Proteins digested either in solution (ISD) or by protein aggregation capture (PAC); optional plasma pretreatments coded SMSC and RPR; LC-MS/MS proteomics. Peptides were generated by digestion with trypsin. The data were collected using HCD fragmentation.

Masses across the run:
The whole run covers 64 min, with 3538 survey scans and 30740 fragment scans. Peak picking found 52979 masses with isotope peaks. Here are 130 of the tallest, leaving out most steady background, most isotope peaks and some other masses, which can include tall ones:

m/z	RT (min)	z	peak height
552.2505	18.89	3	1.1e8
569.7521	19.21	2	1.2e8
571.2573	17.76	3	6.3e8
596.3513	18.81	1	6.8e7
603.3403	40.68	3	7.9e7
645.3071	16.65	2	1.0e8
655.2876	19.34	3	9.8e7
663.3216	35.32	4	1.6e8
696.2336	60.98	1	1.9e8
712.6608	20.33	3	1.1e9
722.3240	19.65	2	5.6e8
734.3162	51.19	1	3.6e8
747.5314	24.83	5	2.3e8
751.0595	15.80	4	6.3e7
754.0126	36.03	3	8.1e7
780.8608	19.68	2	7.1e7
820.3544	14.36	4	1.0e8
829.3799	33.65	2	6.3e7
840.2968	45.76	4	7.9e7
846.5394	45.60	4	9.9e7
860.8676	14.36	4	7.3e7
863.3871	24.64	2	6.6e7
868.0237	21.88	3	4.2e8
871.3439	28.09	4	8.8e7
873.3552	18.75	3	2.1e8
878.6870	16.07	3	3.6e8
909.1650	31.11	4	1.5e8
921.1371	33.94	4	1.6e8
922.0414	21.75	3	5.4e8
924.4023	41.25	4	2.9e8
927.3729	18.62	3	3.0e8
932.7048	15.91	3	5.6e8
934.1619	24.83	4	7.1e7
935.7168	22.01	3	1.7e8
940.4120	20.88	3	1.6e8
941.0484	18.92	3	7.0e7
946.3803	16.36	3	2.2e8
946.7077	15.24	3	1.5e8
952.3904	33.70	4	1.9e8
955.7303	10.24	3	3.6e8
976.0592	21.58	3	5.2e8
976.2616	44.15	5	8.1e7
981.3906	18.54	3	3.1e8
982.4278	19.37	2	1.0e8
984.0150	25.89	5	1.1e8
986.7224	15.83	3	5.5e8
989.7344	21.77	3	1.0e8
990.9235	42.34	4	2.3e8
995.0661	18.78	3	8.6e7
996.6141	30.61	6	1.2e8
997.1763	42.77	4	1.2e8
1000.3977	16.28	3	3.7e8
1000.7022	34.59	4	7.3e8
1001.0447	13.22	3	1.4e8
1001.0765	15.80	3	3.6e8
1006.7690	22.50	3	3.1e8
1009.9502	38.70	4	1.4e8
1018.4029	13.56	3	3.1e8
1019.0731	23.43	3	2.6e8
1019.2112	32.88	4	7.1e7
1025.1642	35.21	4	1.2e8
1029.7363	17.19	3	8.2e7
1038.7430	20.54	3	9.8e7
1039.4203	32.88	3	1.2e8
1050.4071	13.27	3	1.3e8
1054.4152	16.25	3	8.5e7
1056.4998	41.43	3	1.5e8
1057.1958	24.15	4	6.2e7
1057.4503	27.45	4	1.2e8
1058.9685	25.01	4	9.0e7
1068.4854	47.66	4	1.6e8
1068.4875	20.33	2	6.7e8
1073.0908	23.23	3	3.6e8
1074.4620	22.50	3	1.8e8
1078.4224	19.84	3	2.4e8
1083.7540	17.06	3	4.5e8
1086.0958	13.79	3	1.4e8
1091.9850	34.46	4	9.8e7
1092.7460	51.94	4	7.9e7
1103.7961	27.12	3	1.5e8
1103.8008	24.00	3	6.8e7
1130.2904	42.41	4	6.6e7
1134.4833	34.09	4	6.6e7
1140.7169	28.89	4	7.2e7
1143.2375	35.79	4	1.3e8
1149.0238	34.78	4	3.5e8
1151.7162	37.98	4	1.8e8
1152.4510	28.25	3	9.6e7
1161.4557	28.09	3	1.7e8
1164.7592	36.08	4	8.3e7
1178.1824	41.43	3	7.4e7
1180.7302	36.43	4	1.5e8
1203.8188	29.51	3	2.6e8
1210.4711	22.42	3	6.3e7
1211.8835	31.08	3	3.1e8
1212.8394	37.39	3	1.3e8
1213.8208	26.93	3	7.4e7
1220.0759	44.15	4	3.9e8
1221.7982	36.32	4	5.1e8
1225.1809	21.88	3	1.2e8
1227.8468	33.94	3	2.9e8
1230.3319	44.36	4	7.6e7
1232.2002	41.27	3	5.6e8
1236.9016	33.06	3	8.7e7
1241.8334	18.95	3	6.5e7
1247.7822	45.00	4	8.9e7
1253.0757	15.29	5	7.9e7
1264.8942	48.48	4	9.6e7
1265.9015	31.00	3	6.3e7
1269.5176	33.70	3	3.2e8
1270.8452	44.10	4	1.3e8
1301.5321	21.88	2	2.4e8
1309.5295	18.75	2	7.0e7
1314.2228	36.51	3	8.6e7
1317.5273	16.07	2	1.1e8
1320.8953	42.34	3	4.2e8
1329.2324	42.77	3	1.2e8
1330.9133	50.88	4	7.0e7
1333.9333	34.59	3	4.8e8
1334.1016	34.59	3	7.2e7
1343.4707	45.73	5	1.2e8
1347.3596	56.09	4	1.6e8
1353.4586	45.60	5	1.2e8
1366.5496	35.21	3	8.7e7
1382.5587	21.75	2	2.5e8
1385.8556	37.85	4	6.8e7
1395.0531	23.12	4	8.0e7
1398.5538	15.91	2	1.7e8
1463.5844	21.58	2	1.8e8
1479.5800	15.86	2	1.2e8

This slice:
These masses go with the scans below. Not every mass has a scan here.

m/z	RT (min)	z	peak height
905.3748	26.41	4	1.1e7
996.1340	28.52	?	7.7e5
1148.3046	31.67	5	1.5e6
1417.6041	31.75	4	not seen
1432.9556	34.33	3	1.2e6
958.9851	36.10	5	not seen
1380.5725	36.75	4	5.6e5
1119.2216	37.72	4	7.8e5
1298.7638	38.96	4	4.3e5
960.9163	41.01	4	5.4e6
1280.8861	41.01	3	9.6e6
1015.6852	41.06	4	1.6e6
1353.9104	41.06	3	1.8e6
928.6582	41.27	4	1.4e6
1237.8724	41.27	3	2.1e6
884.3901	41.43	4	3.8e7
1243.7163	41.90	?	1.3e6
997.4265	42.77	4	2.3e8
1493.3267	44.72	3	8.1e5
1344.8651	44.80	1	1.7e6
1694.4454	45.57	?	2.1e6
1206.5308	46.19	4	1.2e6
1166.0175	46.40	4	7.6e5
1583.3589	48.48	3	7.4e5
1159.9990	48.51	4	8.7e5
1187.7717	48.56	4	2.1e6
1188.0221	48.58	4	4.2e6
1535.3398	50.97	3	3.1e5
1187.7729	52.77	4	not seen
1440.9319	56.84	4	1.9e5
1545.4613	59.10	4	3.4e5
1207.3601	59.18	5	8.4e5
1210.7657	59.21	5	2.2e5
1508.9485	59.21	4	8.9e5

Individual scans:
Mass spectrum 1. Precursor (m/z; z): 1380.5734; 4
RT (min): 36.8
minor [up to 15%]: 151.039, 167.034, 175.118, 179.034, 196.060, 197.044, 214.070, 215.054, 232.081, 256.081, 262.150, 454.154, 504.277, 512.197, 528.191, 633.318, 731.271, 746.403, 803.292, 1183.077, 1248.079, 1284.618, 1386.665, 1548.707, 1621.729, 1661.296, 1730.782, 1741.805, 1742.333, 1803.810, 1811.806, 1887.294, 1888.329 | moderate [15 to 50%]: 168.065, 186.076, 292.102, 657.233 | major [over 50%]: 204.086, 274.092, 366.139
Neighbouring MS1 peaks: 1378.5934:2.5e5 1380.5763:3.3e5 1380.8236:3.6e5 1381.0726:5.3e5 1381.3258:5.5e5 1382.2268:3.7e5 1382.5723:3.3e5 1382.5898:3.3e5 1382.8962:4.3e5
Hits:
#1 AALAAFNAQNNGSNFQLEEISR plus an N-glycan near 3153 Da; its composition is open, taking the precursor as the M+1 isotope peak [probable]
Annotated peaks: ox HexNAc (204.086), ox HexHexNAc (366.139), ox NeuAc-H2O (274.092), ox HexNAc-2H2O (168.065), ox HexHexNAcNeuAc (657.233), ox NeuAc (292.102), ox HexNAc-H2O (186.076), Y1^2 (1284.618), ox Hex2HexNAc (528.191), y5 (633.318), ox HexHexNAcFuc (512.197), y6 (746.403), Y0^2 (1183.077), y2 (262.150), y16-NH3 (1803.810), y4 (504.277), y1 (175.118)

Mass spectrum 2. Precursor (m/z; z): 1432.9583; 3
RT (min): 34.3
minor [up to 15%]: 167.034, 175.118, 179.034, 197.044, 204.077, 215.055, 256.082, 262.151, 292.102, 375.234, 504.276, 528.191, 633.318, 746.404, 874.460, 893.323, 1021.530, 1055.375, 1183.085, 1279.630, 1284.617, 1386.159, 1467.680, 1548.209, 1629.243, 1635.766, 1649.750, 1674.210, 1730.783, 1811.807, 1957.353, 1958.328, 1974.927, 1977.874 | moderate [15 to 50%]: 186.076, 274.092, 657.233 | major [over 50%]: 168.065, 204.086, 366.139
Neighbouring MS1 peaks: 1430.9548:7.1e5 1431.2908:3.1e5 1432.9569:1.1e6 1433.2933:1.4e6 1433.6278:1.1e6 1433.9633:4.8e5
Hits:
#1 AALAAFNAQNNGSNFQLEEISR, glycosylated (about 1931 Da of glycan, composition uncertain), taking the precursor as the M+1 isotope peak [probable]
Annotated peaks: ox HexNAc (204.086), ox HexHexNAc (366.139), ox HexNAc-2H2O (168.065), ox HexNAc-H2O (186.076), Y1^2 (1284.617), Y4^2 (1548.209), ox Hex2HexNAc (528.191), Y5^2 (1629.243), y2 (262.151), y1 (175.118), Y0^2 (1183.085), y4 (504.276), y5 (633.318), y6 (746.404), y14 (1635.766), Y2^2 (1386.159), y11 (1279.630), y8 (1021.530), y7 (874.460), y3 (375.234)

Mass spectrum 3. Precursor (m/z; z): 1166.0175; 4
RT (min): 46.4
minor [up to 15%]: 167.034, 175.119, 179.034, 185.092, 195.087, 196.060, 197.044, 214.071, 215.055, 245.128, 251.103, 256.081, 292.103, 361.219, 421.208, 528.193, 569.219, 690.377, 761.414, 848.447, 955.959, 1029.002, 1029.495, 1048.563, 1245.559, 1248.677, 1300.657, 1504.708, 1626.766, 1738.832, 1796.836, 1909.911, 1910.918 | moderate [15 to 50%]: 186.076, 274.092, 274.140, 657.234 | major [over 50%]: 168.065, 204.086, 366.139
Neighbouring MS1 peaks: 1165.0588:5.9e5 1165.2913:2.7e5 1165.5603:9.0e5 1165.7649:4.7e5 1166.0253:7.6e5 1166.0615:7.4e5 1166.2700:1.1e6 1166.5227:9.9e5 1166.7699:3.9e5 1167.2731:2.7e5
Hits: unassigned

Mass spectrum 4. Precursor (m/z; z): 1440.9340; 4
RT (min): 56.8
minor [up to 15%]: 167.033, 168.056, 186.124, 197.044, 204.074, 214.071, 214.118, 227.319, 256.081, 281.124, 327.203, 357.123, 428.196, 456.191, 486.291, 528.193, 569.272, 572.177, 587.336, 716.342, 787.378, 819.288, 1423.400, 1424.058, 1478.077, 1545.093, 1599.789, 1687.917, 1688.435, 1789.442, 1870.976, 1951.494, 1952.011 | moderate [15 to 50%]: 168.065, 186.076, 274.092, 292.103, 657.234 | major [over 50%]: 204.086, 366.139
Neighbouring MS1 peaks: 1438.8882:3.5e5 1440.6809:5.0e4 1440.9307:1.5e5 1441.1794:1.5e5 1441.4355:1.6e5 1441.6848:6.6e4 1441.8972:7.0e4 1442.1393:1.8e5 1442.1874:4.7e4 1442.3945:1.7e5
Hits: no peptide assigned

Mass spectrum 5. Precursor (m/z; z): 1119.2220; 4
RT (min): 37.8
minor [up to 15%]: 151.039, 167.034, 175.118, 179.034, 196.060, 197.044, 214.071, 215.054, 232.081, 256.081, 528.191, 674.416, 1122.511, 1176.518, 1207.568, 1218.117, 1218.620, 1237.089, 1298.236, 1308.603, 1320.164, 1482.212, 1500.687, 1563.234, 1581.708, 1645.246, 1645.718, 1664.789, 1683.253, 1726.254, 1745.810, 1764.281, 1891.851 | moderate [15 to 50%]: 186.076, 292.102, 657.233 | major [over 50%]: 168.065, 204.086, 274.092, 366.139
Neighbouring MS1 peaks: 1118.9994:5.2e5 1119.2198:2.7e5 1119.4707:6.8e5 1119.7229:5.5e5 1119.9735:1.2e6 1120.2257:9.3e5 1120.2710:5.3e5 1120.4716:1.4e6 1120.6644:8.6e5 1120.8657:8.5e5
Hits: unknown

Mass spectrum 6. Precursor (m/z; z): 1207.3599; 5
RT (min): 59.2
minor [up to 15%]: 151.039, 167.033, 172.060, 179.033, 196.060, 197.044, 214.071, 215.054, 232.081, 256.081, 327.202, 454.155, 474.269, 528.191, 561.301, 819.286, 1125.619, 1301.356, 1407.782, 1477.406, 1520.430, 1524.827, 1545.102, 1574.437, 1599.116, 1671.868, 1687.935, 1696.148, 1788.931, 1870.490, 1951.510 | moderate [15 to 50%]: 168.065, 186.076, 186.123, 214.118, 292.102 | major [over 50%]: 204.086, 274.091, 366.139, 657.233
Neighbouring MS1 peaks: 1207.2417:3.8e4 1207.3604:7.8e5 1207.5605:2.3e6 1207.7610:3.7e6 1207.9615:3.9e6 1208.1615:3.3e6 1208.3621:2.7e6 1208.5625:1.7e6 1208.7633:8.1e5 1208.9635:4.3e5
Hits: unassigned

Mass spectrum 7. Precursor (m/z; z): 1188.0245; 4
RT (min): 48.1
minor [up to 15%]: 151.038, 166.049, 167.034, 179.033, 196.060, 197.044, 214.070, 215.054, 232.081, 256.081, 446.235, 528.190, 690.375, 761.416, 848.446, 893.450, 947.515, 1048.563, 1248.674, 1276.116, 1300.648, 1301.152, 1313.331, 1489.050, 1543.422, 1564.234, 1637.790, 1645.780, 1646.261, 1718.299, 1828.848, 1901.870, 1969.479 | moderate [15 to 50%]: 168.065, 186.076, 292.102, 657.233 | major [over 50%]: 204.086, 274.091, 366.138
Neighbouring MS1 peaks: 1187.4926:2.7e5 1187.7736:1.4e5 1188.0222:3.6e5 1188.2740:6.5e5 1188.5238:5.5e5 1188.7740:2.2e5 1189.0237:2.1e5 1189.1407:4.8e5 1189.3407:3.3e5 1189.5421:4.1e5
Hits: not identified

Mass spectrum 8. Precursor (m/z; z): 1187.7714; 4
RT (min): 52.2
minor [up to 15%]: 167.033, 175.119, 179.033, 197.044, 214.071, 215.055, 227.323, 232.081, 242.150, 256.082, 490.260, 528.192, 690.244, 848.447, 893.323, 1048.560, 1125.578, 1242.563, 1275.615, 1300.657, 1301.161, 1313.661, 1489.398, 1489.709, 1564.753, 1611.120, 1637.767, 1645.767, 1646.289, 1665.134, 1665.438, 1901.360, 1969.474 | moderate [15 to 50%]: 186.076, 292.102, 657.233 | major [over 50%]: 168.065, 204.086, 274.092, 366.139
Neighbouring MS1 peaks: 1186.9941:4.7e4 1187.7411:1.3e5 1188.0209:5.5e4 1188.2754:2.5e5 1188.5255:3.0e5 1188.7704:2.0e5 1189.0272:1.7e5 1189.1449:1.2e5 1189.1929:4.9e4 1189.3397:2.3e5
Hits: unidentified

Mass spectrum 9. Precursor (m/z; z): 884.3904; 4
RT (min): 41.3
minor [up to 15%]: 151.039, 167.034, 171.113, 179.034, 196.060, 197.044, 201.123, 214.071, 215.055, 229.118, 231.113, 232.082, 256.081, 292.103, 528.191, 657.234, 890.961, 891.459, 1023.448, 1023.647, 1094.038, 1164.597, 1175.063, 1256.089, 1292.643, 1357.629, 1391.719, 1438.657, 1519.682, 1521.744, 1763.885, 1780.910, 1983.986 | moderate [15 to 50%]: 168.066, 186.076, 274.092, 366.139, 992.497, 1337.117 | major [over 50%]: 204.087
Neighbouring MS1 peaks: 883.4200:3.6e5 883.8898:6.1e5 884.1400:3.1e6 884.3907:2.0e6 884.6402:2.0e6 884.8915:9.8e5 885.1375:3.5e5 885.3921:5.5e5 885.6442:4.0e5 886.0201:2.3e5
Hits:
#1 DLQSLEDILHQVEN[+1751.6242]K picked at isotope +2 [probable]
Annotated peaks: ox HexNAc (204.087), ox HexNAc-2H2O (168.066), ox NeuAc-H2O (274.092), ox HexHexNAc (366.139), ox HexNAc-H2O (186.076), Y5^2 (1337.117), Y1^2 (992.497), Y4^2 (1256.089), ox NeuAc (292.103), Y1 (1983.986), ox HexHexNAcNeuAc (657.234), Y3^2 (1175.063), Y2^2 (1094.038), Y0 (1780.910), a2 (201.123), ox Hex2HexNAc (528.191), Y0^2 M+1 (891.459), b12 (1391.719), Y0^2 (890.961), b11 (1292.643), b2 (229.118), b10 (1164.597)

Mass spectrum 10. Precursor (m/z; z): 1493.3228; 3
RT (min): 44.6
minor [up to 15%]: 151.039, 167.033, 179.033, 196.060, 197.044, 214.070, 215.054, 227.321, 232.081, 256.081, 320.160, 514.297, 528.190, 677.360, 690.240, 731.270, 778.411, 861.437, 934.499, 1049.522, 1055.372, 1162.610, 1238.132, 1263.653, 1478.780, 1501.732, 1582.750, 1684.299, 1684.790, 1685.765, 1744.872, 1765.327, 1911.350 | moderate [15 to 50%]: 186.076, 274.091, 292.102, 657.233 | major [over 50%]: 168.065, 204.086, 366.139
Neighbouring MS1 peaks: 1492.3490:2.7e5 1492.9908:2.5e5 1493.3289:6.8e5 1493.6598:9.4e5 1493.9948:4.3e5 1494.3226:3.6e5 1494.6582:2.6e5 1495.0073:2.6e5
Hits:
#1 TAFITN[+2204.7724]FTLTIDGVTYPGNVK picked at isotope +1 [probable]
Annotated peaks: ox HexNAc (204.086), ox HexHexNAc (366.139), ox HexNAc-2H2O (168.065), ox NeuAc-H2O (274.091), ox HexHexNAcNeuAc (657.233), ox HexNAc-H2O (186.076), ox NeuAc (292.102), y5 (514.297), ox Hex2HexNAc (528.190), y10 (1049.522), Y4^2 (1501.732), y9 (934.499), y7 (778.411), Y1^2 (1238.132), y6 (677.360), y12 (1263.653), Y5^2 (1582.750), y11 (1162.610), y16-NH3^2 (861.437), b3 (320.160)

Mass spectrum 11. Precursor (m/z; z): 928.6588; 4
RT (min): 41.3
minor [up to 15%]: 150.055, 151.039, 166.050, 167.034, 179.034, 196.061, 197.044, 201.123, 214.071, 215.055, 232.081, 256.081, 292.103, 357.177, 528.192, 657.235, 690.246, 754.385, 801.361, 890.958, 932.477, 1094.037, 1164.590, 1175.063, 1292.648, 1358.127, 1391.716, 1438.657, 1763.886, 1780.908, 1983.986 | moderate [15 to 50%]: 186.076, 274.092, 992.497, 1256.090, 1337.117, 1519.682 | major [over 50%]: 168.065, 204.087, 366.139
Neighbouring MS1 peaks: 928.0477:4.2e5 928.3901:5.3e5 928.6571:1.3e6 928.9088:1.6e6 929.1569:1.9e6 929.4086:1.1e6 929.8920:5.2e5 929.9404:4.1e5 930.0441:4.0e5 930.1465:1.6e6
Hits:
#1 DLQSLEDILHQVENK, glycosylated (about 1931 Da of glycan, composition uncertain) [probable]
Annotated peaks: ox HexNAc (204.087), ox HexHexNAc (366.139), ox HexNAc-2H2O (168.065), ox HexNAc-H2O (186.076), Y5^2 (1337.117), Y1^2 (992.497), Y4^2 (1256.090), Y1 (1983.986), Y3^2 (1175.063), Y2^2 (1094.037), ox Hex2HexNAc (528.192), Y0 (1780.908), a2 (201.123), Y0^2 (890.958), b12 (1391.716), b11 (1292.648), b10 (1164.590), y6 (754.385), b3 (357.177), b7 (801.361)

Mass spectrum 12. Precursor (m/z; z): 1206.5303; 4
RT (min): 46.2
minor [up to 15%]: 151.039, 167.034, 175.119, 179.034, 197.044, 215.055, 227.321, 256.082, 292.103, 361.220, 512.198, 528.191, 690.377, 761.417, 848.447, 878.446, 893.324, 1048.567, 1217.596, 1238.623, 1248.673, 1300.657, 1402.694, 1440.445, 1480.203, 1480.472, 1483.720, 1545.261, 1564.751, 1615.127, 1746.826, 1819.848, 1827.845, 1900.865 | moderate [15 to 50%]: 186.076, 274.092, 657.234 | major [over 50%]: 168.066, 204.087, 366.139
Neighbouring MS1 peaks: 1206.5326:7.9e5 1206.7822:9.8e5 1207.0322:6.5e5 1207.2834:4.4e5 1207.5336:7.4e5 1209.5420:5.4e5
Hits: unassigned

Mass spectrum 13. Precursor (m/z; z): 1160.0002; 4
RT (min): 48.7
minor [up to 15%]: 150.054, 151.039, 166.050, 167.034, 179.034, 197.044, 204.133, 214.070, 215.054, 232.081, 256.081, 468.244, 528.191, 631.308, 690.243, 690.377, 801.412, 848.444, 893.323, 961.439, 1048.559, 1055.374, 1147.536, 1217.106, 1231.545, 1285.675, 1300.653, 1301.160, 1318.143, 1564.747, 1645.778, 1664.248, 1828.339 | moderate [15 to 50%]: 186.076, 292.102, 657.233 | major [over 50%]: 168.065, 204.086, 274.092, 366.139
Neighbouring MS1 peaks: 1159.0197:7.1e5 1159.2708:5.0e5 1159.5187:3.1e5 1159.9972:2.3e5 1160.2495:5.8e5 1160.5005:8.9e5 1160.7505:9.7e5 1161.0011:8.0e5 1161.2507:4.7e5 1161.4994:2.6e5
Hits: not identified

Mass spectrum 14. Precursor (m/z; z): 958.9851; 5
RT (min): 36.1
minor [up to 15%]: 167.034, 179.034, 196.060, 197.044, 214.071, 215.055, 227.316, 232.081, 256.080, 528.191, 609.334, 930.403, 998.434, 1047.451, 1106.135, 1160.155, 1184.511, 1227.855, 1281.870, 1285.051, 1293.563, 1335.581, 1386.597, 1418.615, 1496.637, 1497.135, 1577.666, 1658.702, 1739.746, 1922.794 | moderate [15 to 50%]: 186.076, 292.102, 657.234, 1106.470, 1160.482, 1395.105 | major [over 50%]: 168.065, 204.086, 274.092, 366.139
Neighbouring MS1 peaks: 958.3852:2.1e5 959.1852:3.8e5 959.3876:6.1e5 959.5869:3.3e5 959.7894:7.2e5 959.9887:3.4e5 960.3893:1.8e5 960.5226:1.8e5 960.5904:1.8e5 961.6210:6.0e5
Hits:
#1 SPYYN[+2204.7724]VSDEISFHC[+57.0215]YDGYTLR [probable]
Annotated peaks: ox HexNAc (204.086), ox HexHexNAc (366.139), ox NeuAc-H2O (274.092), ox HexNAc-2H2O (168.065), ox NeuAc (292.102), ox HexHexNAcNeuAc (657.234), ox HexNAc-H2O (186.076), Y1^2 (1395.105), Y4^3 M+1 (1106.470), Y5^3 M+1 (1160.482), y5 (609.334), Y4^2 (1658.702), Y1^3 (930.403), Y4^3 (1106.135), Y2^2 M+1 (1497.135), Y5^3 (1160.155), Y5^2 (1739.746), Y0^2 (1293.563), y11 (1418.615), Y3^2 (1577.666), ox Hex2HexNAc (528.191), y8 (1047.451), Y2^2 (1496.637), y9 (1184.511)

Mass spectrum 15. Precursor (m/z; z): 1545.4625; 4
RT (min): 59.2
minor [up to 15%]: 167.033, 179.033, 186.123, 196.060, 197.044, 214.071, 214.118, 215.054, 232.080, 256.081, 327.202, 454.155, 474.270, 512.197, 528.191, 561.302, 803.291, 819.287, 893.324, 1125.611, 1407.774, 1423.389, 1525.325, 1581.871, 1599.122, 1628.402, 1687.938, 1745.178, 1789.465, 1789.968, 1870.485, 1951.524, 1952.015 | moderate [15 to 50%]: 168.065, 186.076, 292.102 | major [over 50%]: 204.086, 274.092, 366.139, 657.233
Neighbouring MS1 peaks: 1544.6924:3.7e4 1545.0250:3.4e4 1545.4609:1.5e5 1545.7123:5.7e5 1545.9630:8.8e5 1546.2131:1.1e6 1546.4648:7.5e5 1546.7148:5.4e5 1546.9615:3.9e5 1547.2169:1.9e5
Hits: no peptide assigned

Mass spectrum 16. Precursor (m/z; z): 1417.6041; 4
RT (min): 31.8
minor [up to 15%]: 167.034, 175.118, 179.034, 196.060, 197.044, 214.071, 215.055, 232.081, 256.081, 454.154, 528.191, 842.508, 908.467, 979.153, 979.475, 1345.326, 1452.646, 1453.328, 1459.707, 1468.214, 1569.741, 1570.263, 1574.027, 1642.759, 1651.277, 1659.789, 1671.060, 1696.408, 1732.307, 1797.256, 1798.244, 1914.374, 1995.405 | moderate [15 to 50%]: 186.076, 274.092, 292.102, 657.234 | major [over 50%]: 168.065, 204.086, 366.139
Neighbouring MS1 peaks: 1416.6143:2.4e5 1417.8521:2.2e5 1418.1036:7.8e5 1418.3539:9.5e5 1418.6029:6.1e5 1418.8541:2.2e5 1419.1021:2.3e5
Hits: not identified

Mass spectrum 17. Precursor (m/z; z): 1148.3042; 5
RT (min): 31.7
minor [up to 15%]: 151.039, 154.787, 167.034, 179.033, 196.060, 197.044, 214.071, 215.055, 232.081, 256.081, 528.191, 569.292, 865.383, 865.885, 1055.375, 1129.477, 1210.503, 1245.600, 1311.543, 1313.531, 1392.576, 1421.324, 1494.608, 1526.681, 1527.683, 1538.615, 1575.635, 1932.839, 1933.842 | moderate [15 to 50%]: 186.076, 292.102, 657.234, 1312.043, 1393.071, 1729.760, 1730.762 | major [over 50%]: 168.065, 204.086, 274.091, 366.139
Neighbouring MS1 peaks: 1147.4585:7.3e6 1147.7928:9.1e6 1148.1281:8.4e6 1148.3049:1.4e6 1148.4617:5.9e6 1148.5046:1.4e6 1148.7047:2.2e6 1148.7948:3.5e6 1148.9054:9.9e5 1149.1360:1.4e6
Hits: no confident match

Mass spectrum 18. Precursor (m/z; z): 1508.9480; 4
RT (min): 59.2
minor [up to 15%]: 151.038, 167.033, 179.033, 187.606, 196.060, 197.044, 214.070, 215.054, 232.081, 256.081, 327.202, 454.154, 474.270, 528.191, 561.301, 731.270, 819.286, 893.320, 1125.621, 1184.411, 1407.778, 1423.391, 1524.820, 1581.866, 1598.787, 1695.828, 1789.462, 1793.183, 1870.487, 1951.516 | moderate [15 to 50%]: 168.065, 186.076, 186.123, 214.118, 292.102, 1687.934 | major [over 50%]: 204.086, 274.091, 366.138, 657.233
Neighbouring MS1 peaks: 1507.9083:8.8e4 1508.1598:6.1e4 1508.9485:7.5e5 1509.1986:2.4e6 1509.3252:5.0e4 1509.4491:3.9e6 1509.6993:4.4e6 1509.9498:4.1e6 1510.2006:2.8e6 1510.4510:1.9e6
Hits: not identified

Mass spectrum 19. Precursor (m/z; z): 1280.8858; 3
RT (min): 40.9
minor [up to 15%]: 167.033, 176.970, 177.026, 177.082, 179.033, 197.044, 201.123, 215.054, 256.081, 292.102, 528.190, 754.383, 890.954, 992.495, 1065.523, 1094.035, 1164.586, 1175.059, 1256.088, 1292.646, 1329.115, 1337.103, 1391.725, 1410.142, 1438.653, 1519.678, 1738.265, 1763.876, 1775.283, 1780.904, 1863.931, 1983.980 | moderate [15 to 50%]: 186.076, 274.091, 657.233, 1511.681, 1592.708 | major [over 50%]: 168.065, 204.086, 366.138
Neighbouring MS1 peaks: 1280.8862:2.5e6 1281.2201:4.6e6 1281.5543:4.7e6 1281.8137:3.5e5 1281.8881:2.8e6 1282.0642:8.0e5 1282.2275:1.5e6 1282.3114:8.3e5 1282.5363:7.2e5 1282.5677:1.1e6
Hits:
#1 DLQSLEDILHQVEN[+2059.7349]K [probable]
Annotated peaks: ox HexNAc (204.086), ox HexHexNAc (366.138), ox HexNAc-2H2O (168.065), ox NeuAc-H2O (274.091), ox HexNAc-H2O (186.076), ox HexHexNAcNeuAc (657.233), ox NeuAc (292.102), Y1 (1983.980), Y1^2 (992.495), Y0 (1780.904), ox Hex2HexNAc (528.190), Y4^2 (1256.088), Y2^2 (1094.035), Y1+Fuc^2 (1065.523), Y3^2 (1175.059), b11 (1292.646), b12 (1391.725), Y5^2 (1337.103), Y0^2 (890.954), b10 (1164.586), a2 (201.123), y6 (754.383)

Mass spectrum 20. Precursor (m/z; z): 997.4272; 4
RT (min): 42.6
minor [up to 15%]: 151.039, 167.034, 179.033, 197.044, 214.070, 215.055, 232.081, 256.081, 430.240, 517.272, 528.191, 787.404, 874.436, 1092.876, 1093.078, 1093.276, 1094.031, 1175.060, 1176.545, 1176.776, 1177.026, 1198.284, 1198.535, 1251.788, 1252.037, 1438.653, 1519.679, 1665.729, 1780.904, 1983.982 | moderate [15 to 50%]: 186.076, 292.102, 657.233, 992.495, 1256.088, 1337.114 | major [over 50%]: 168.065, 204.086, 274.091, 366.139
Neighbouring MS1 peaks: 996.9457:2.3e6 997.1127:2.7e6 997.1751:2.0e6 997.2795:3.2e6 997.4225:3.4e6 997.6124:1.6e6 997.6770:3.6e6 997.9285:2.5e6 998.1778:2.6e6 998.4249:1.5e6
Hits: none found

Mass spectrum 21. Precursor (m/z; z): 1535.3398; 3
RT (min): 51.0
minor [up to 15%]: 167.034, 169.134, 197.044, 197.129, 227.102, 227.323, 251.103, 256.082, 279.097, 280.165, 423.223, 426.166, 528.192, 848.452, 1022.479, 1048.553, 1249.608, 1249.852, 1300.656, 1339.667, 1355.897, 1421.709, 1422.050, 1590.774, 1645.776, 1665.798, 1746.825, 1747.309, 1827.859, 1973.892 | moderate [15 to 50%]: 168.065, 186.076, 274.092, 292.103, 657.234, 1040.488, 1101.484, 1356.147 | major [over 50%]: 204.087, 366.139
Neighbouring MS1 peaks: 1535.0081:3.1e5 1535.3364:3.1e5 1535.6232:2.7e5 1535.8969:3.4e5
Hits: no peptide assigned

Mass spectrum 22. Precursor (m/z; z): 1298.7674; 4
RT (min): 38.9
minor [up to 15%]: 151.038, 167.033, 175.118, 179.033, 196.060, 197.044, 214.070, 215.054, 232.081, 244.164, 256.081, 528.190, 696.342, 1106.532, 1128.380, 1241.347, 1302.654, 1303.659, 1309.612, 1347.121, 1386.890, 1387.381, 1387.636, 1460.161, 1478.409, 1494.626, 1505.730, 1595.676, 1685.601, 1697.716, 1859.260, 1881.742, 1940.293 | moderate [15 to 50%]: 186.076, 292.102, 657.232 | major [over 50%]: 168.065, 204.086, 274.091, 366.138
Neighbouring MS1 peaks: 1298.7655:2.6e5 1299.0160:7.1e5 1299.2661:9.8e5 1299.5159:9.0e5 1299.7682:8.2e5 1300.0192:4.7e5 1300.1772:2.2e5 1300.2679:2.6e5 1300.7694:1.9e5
Hits:
#1 GC[+57.0215]SC[+57.0215]FSDWQGPGC[+57.0215]SVPVPAN[+2204.7724]QSFWTR [probable]
Annotated peaks: ox HexNAc (204.086), ox HexHexNAc (366.138), ox NeuAc-H2O (274.091), ox HexNAc-2H2O (168.065), ox HexHexNAcNeuAc (657.232), ox HexNAc-H2O (186.076), ox NeuAc (292.102), Y1^2 (1595.676), ox Hex2HexNAc (528.190), Y5^2 (1940.293), Y4^2 (1859.260), b15 (1685.601), y11 M+1 (1303.659), b9 (1128.380), b17 (1881.742), y9 (1106.532), y11 (1302.654), y5 (696.342), y1 (175.118)

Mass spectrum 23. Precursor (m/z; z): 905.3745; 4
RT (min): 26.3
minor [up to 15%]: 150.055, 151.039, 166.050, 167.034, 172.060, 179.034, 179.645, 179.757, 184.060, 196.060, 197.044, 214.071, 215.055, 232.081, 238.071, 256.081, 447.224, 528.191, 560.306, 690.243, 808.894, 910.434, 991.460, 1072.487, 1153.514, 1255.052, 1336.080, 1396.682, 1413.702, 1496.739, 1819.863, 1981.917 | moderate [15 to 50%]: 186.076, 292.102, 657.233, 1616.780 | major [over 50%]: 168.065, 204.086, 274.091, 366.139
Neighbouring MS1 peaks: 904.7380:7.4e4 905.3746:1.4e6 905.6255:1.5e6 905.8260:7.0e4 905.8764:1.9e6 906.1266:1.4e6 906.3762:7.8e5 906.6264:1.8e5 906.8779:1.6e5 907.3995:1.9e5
Hits: unknown

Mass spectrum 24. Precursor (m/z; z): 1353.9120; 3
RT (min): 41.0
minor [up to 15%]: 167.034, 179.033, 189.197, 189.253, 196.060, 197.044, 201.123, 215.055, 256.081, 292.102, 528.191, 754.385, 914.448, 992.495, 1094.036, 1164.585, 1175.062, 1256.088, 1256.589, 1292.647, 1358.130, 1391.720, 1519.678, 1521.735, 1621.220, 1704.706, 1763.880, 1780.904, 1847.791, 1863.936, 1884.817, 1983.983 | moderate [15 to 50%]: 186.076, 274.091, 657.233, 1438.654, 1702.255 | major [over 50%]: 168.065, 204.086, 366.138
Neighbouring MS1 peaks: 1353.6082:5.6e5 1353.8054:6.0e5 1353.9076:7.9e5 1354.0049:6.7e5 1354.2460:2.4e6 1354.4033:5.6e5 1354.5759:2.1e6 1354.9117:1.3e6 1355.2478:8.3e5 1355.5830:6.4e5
Hits:
#1 DLQSLEDILHQVEN[+2278.8092]K [probable]
Annotated peaks: ox HexHexNAc (366.138), ox HexNAc (204.086), ox HexNAc-2H2O (168.065), ox NeuAc-H2O (274.091), ox HexNAc-H2O (186.076), ox HexHexNAcNeuAc (657.233), ox NeuAc (292.102), Y1 (1983.983), Y1^2 (992.495), Y4^2 M+1 (1256.589), ox Hex2HexNAc (528.191), Y2^2 (1094.036), Y0 (1780.904), Y3^2 (1175.062), Y4^2 (1256.088), b11 (1292.647), a2 (201.123), b10 (1164.585), y6 (754.385), b12 (1391.720), b8 (914.448)

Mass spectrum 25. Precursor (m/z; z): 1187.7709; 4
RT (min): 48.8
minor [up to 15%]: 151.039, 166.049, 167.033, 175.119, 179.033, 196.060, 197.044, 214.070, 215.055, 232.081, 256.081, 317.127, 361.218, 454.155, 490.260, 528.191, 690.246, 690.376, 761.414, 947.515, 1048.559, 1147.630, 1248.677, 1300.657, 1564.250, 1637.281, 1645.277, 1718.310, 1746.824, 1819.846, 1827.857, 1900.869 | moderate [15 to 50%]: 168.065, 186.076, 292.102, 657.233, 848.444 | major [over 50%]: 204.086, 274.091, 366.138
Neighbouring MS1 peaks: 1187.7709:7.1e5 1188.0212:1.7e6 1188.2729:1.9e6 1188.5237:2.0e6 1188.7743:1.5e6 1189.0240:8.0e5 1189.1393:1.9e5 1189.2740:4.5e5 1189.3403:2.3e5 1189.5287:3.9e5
Hits:
#1 GC[+57.0215]VLLSYLN[+2350.8304]ETVTVSASLESVR [probable]
Annotated peaks: ox HexNAc (204.086), ox NeuAc-H2O (274.091), ox HexHexNAc (366.138), ox HexNAc-2H2O (168.065), ox NeuAc (292.102), ox HexHexNAcNeuAc (657.233), ox HexNAc-H2O (186.076), y8 (848.444), y10 (1048.559), ox Hex2HexNAc (528.191), Y1^2 (1300.657), Y5^2 (1645.277), y6 (690.376), Y4^2 (1564.250), y12 (1248.677), y9 (947.515), y7 (761.414), b3 (317.127), y3 (361.218), y11 (1147.630), y4 (490.260), y1 (175.119)

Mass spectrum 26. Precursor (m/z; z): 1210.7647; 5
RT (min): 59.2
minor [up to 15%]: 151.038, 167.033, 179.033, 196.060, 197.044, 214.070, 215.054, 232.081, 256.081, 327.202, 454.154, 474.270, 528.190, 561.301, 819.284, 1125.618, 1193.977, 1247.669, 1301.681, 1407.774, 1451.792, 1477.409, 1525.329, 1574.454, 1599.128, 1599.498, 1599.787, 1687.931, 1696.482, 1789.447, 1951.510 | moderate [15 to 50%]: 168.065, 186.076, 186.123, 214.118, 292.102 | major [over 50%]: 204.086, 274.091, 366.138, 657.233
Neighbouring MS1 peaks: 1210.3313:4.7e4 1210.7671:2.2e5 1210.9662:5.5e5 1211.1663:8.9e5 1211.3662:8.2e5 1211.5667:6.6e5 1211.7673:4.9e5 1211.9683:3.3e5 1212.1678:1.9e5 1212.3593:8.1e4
Hits: no confident match

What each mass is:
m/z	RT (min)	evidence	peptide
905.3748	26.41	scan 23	not assigned
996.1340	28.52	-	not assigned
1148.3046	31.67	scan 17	not assigned
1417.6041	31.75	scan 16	not assigned
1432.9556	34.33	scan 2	AALAAFNAQNNGSNFQLEEISR carrying about 1931 Da of N-glycan of unsettled composition, taking the precursor as the M+1 isotope peak
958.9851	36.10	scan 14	SPYYN[+2204.7724]VSDEISFHC[+57.0215]YDGYTLR
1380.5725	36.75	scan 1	AALAAFNAQNNGSNFQLEEISR with an N-glycan of about 3153 Da, composition not settled, taking the precursor as the M+1 isotope peak
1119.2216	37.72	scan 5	not assigned
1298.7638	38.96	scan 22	GC[+57.0215]SC[+57.0215]FSDWQGPGC[+57.0215]SVPVPAN[+2204.7724]QSFWTR
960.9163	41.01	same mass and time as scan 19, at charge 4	DLQSLEDILHQVEN[+2059.7349]K
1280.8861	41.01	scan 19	DLQSLEDILHQVEN[+2059.7349]K
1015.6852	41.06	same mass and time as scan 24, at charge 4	DLQSLEDILHQVEN[+2278.8092]K
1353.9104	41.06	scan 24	DLQSLEDILHQVEN[+2278.8092]K
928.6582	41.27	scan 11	DLQSLEDILHQVENK plus an N-glycan near 1931 Da; its composition is open
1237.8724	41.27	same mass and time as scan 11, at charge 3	DLQSLEDILHQVENK with an N-glycan of about 1931 Da, composition not settled
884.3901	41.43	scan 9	DLQSLEDILHQVEN[+1751.6242]K picked at isotope +2
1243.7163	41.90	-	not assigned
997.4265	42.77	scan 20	not assigned
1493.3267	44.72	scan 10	TAFITN[+2204.7724]FTLTIDGVTYPGNVK picked at isotope +1
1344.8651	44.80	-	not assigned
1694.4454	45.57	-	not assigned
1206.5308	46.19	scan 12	not assigned
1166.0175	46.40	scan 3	not assigned
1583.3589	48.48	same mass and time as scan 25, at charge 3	GC[+57.0215]VLLSYLN[+2350.8304]ETVTVSASLESVR
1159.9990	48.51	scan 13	not assigned
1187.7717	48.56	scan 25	GC[+57.0215]VLLSYLN[+2350.8304]ETVTVSASLESVR
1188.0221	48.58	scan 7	not assigned
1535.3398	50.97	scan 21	not assigned
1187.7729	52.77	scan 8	not assigned
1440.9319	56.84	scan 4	not assigned
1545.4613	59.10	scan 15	not assigned
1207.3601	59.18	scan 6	not assigned
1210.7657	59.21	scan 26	not assigned
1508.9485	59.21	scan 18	not assigned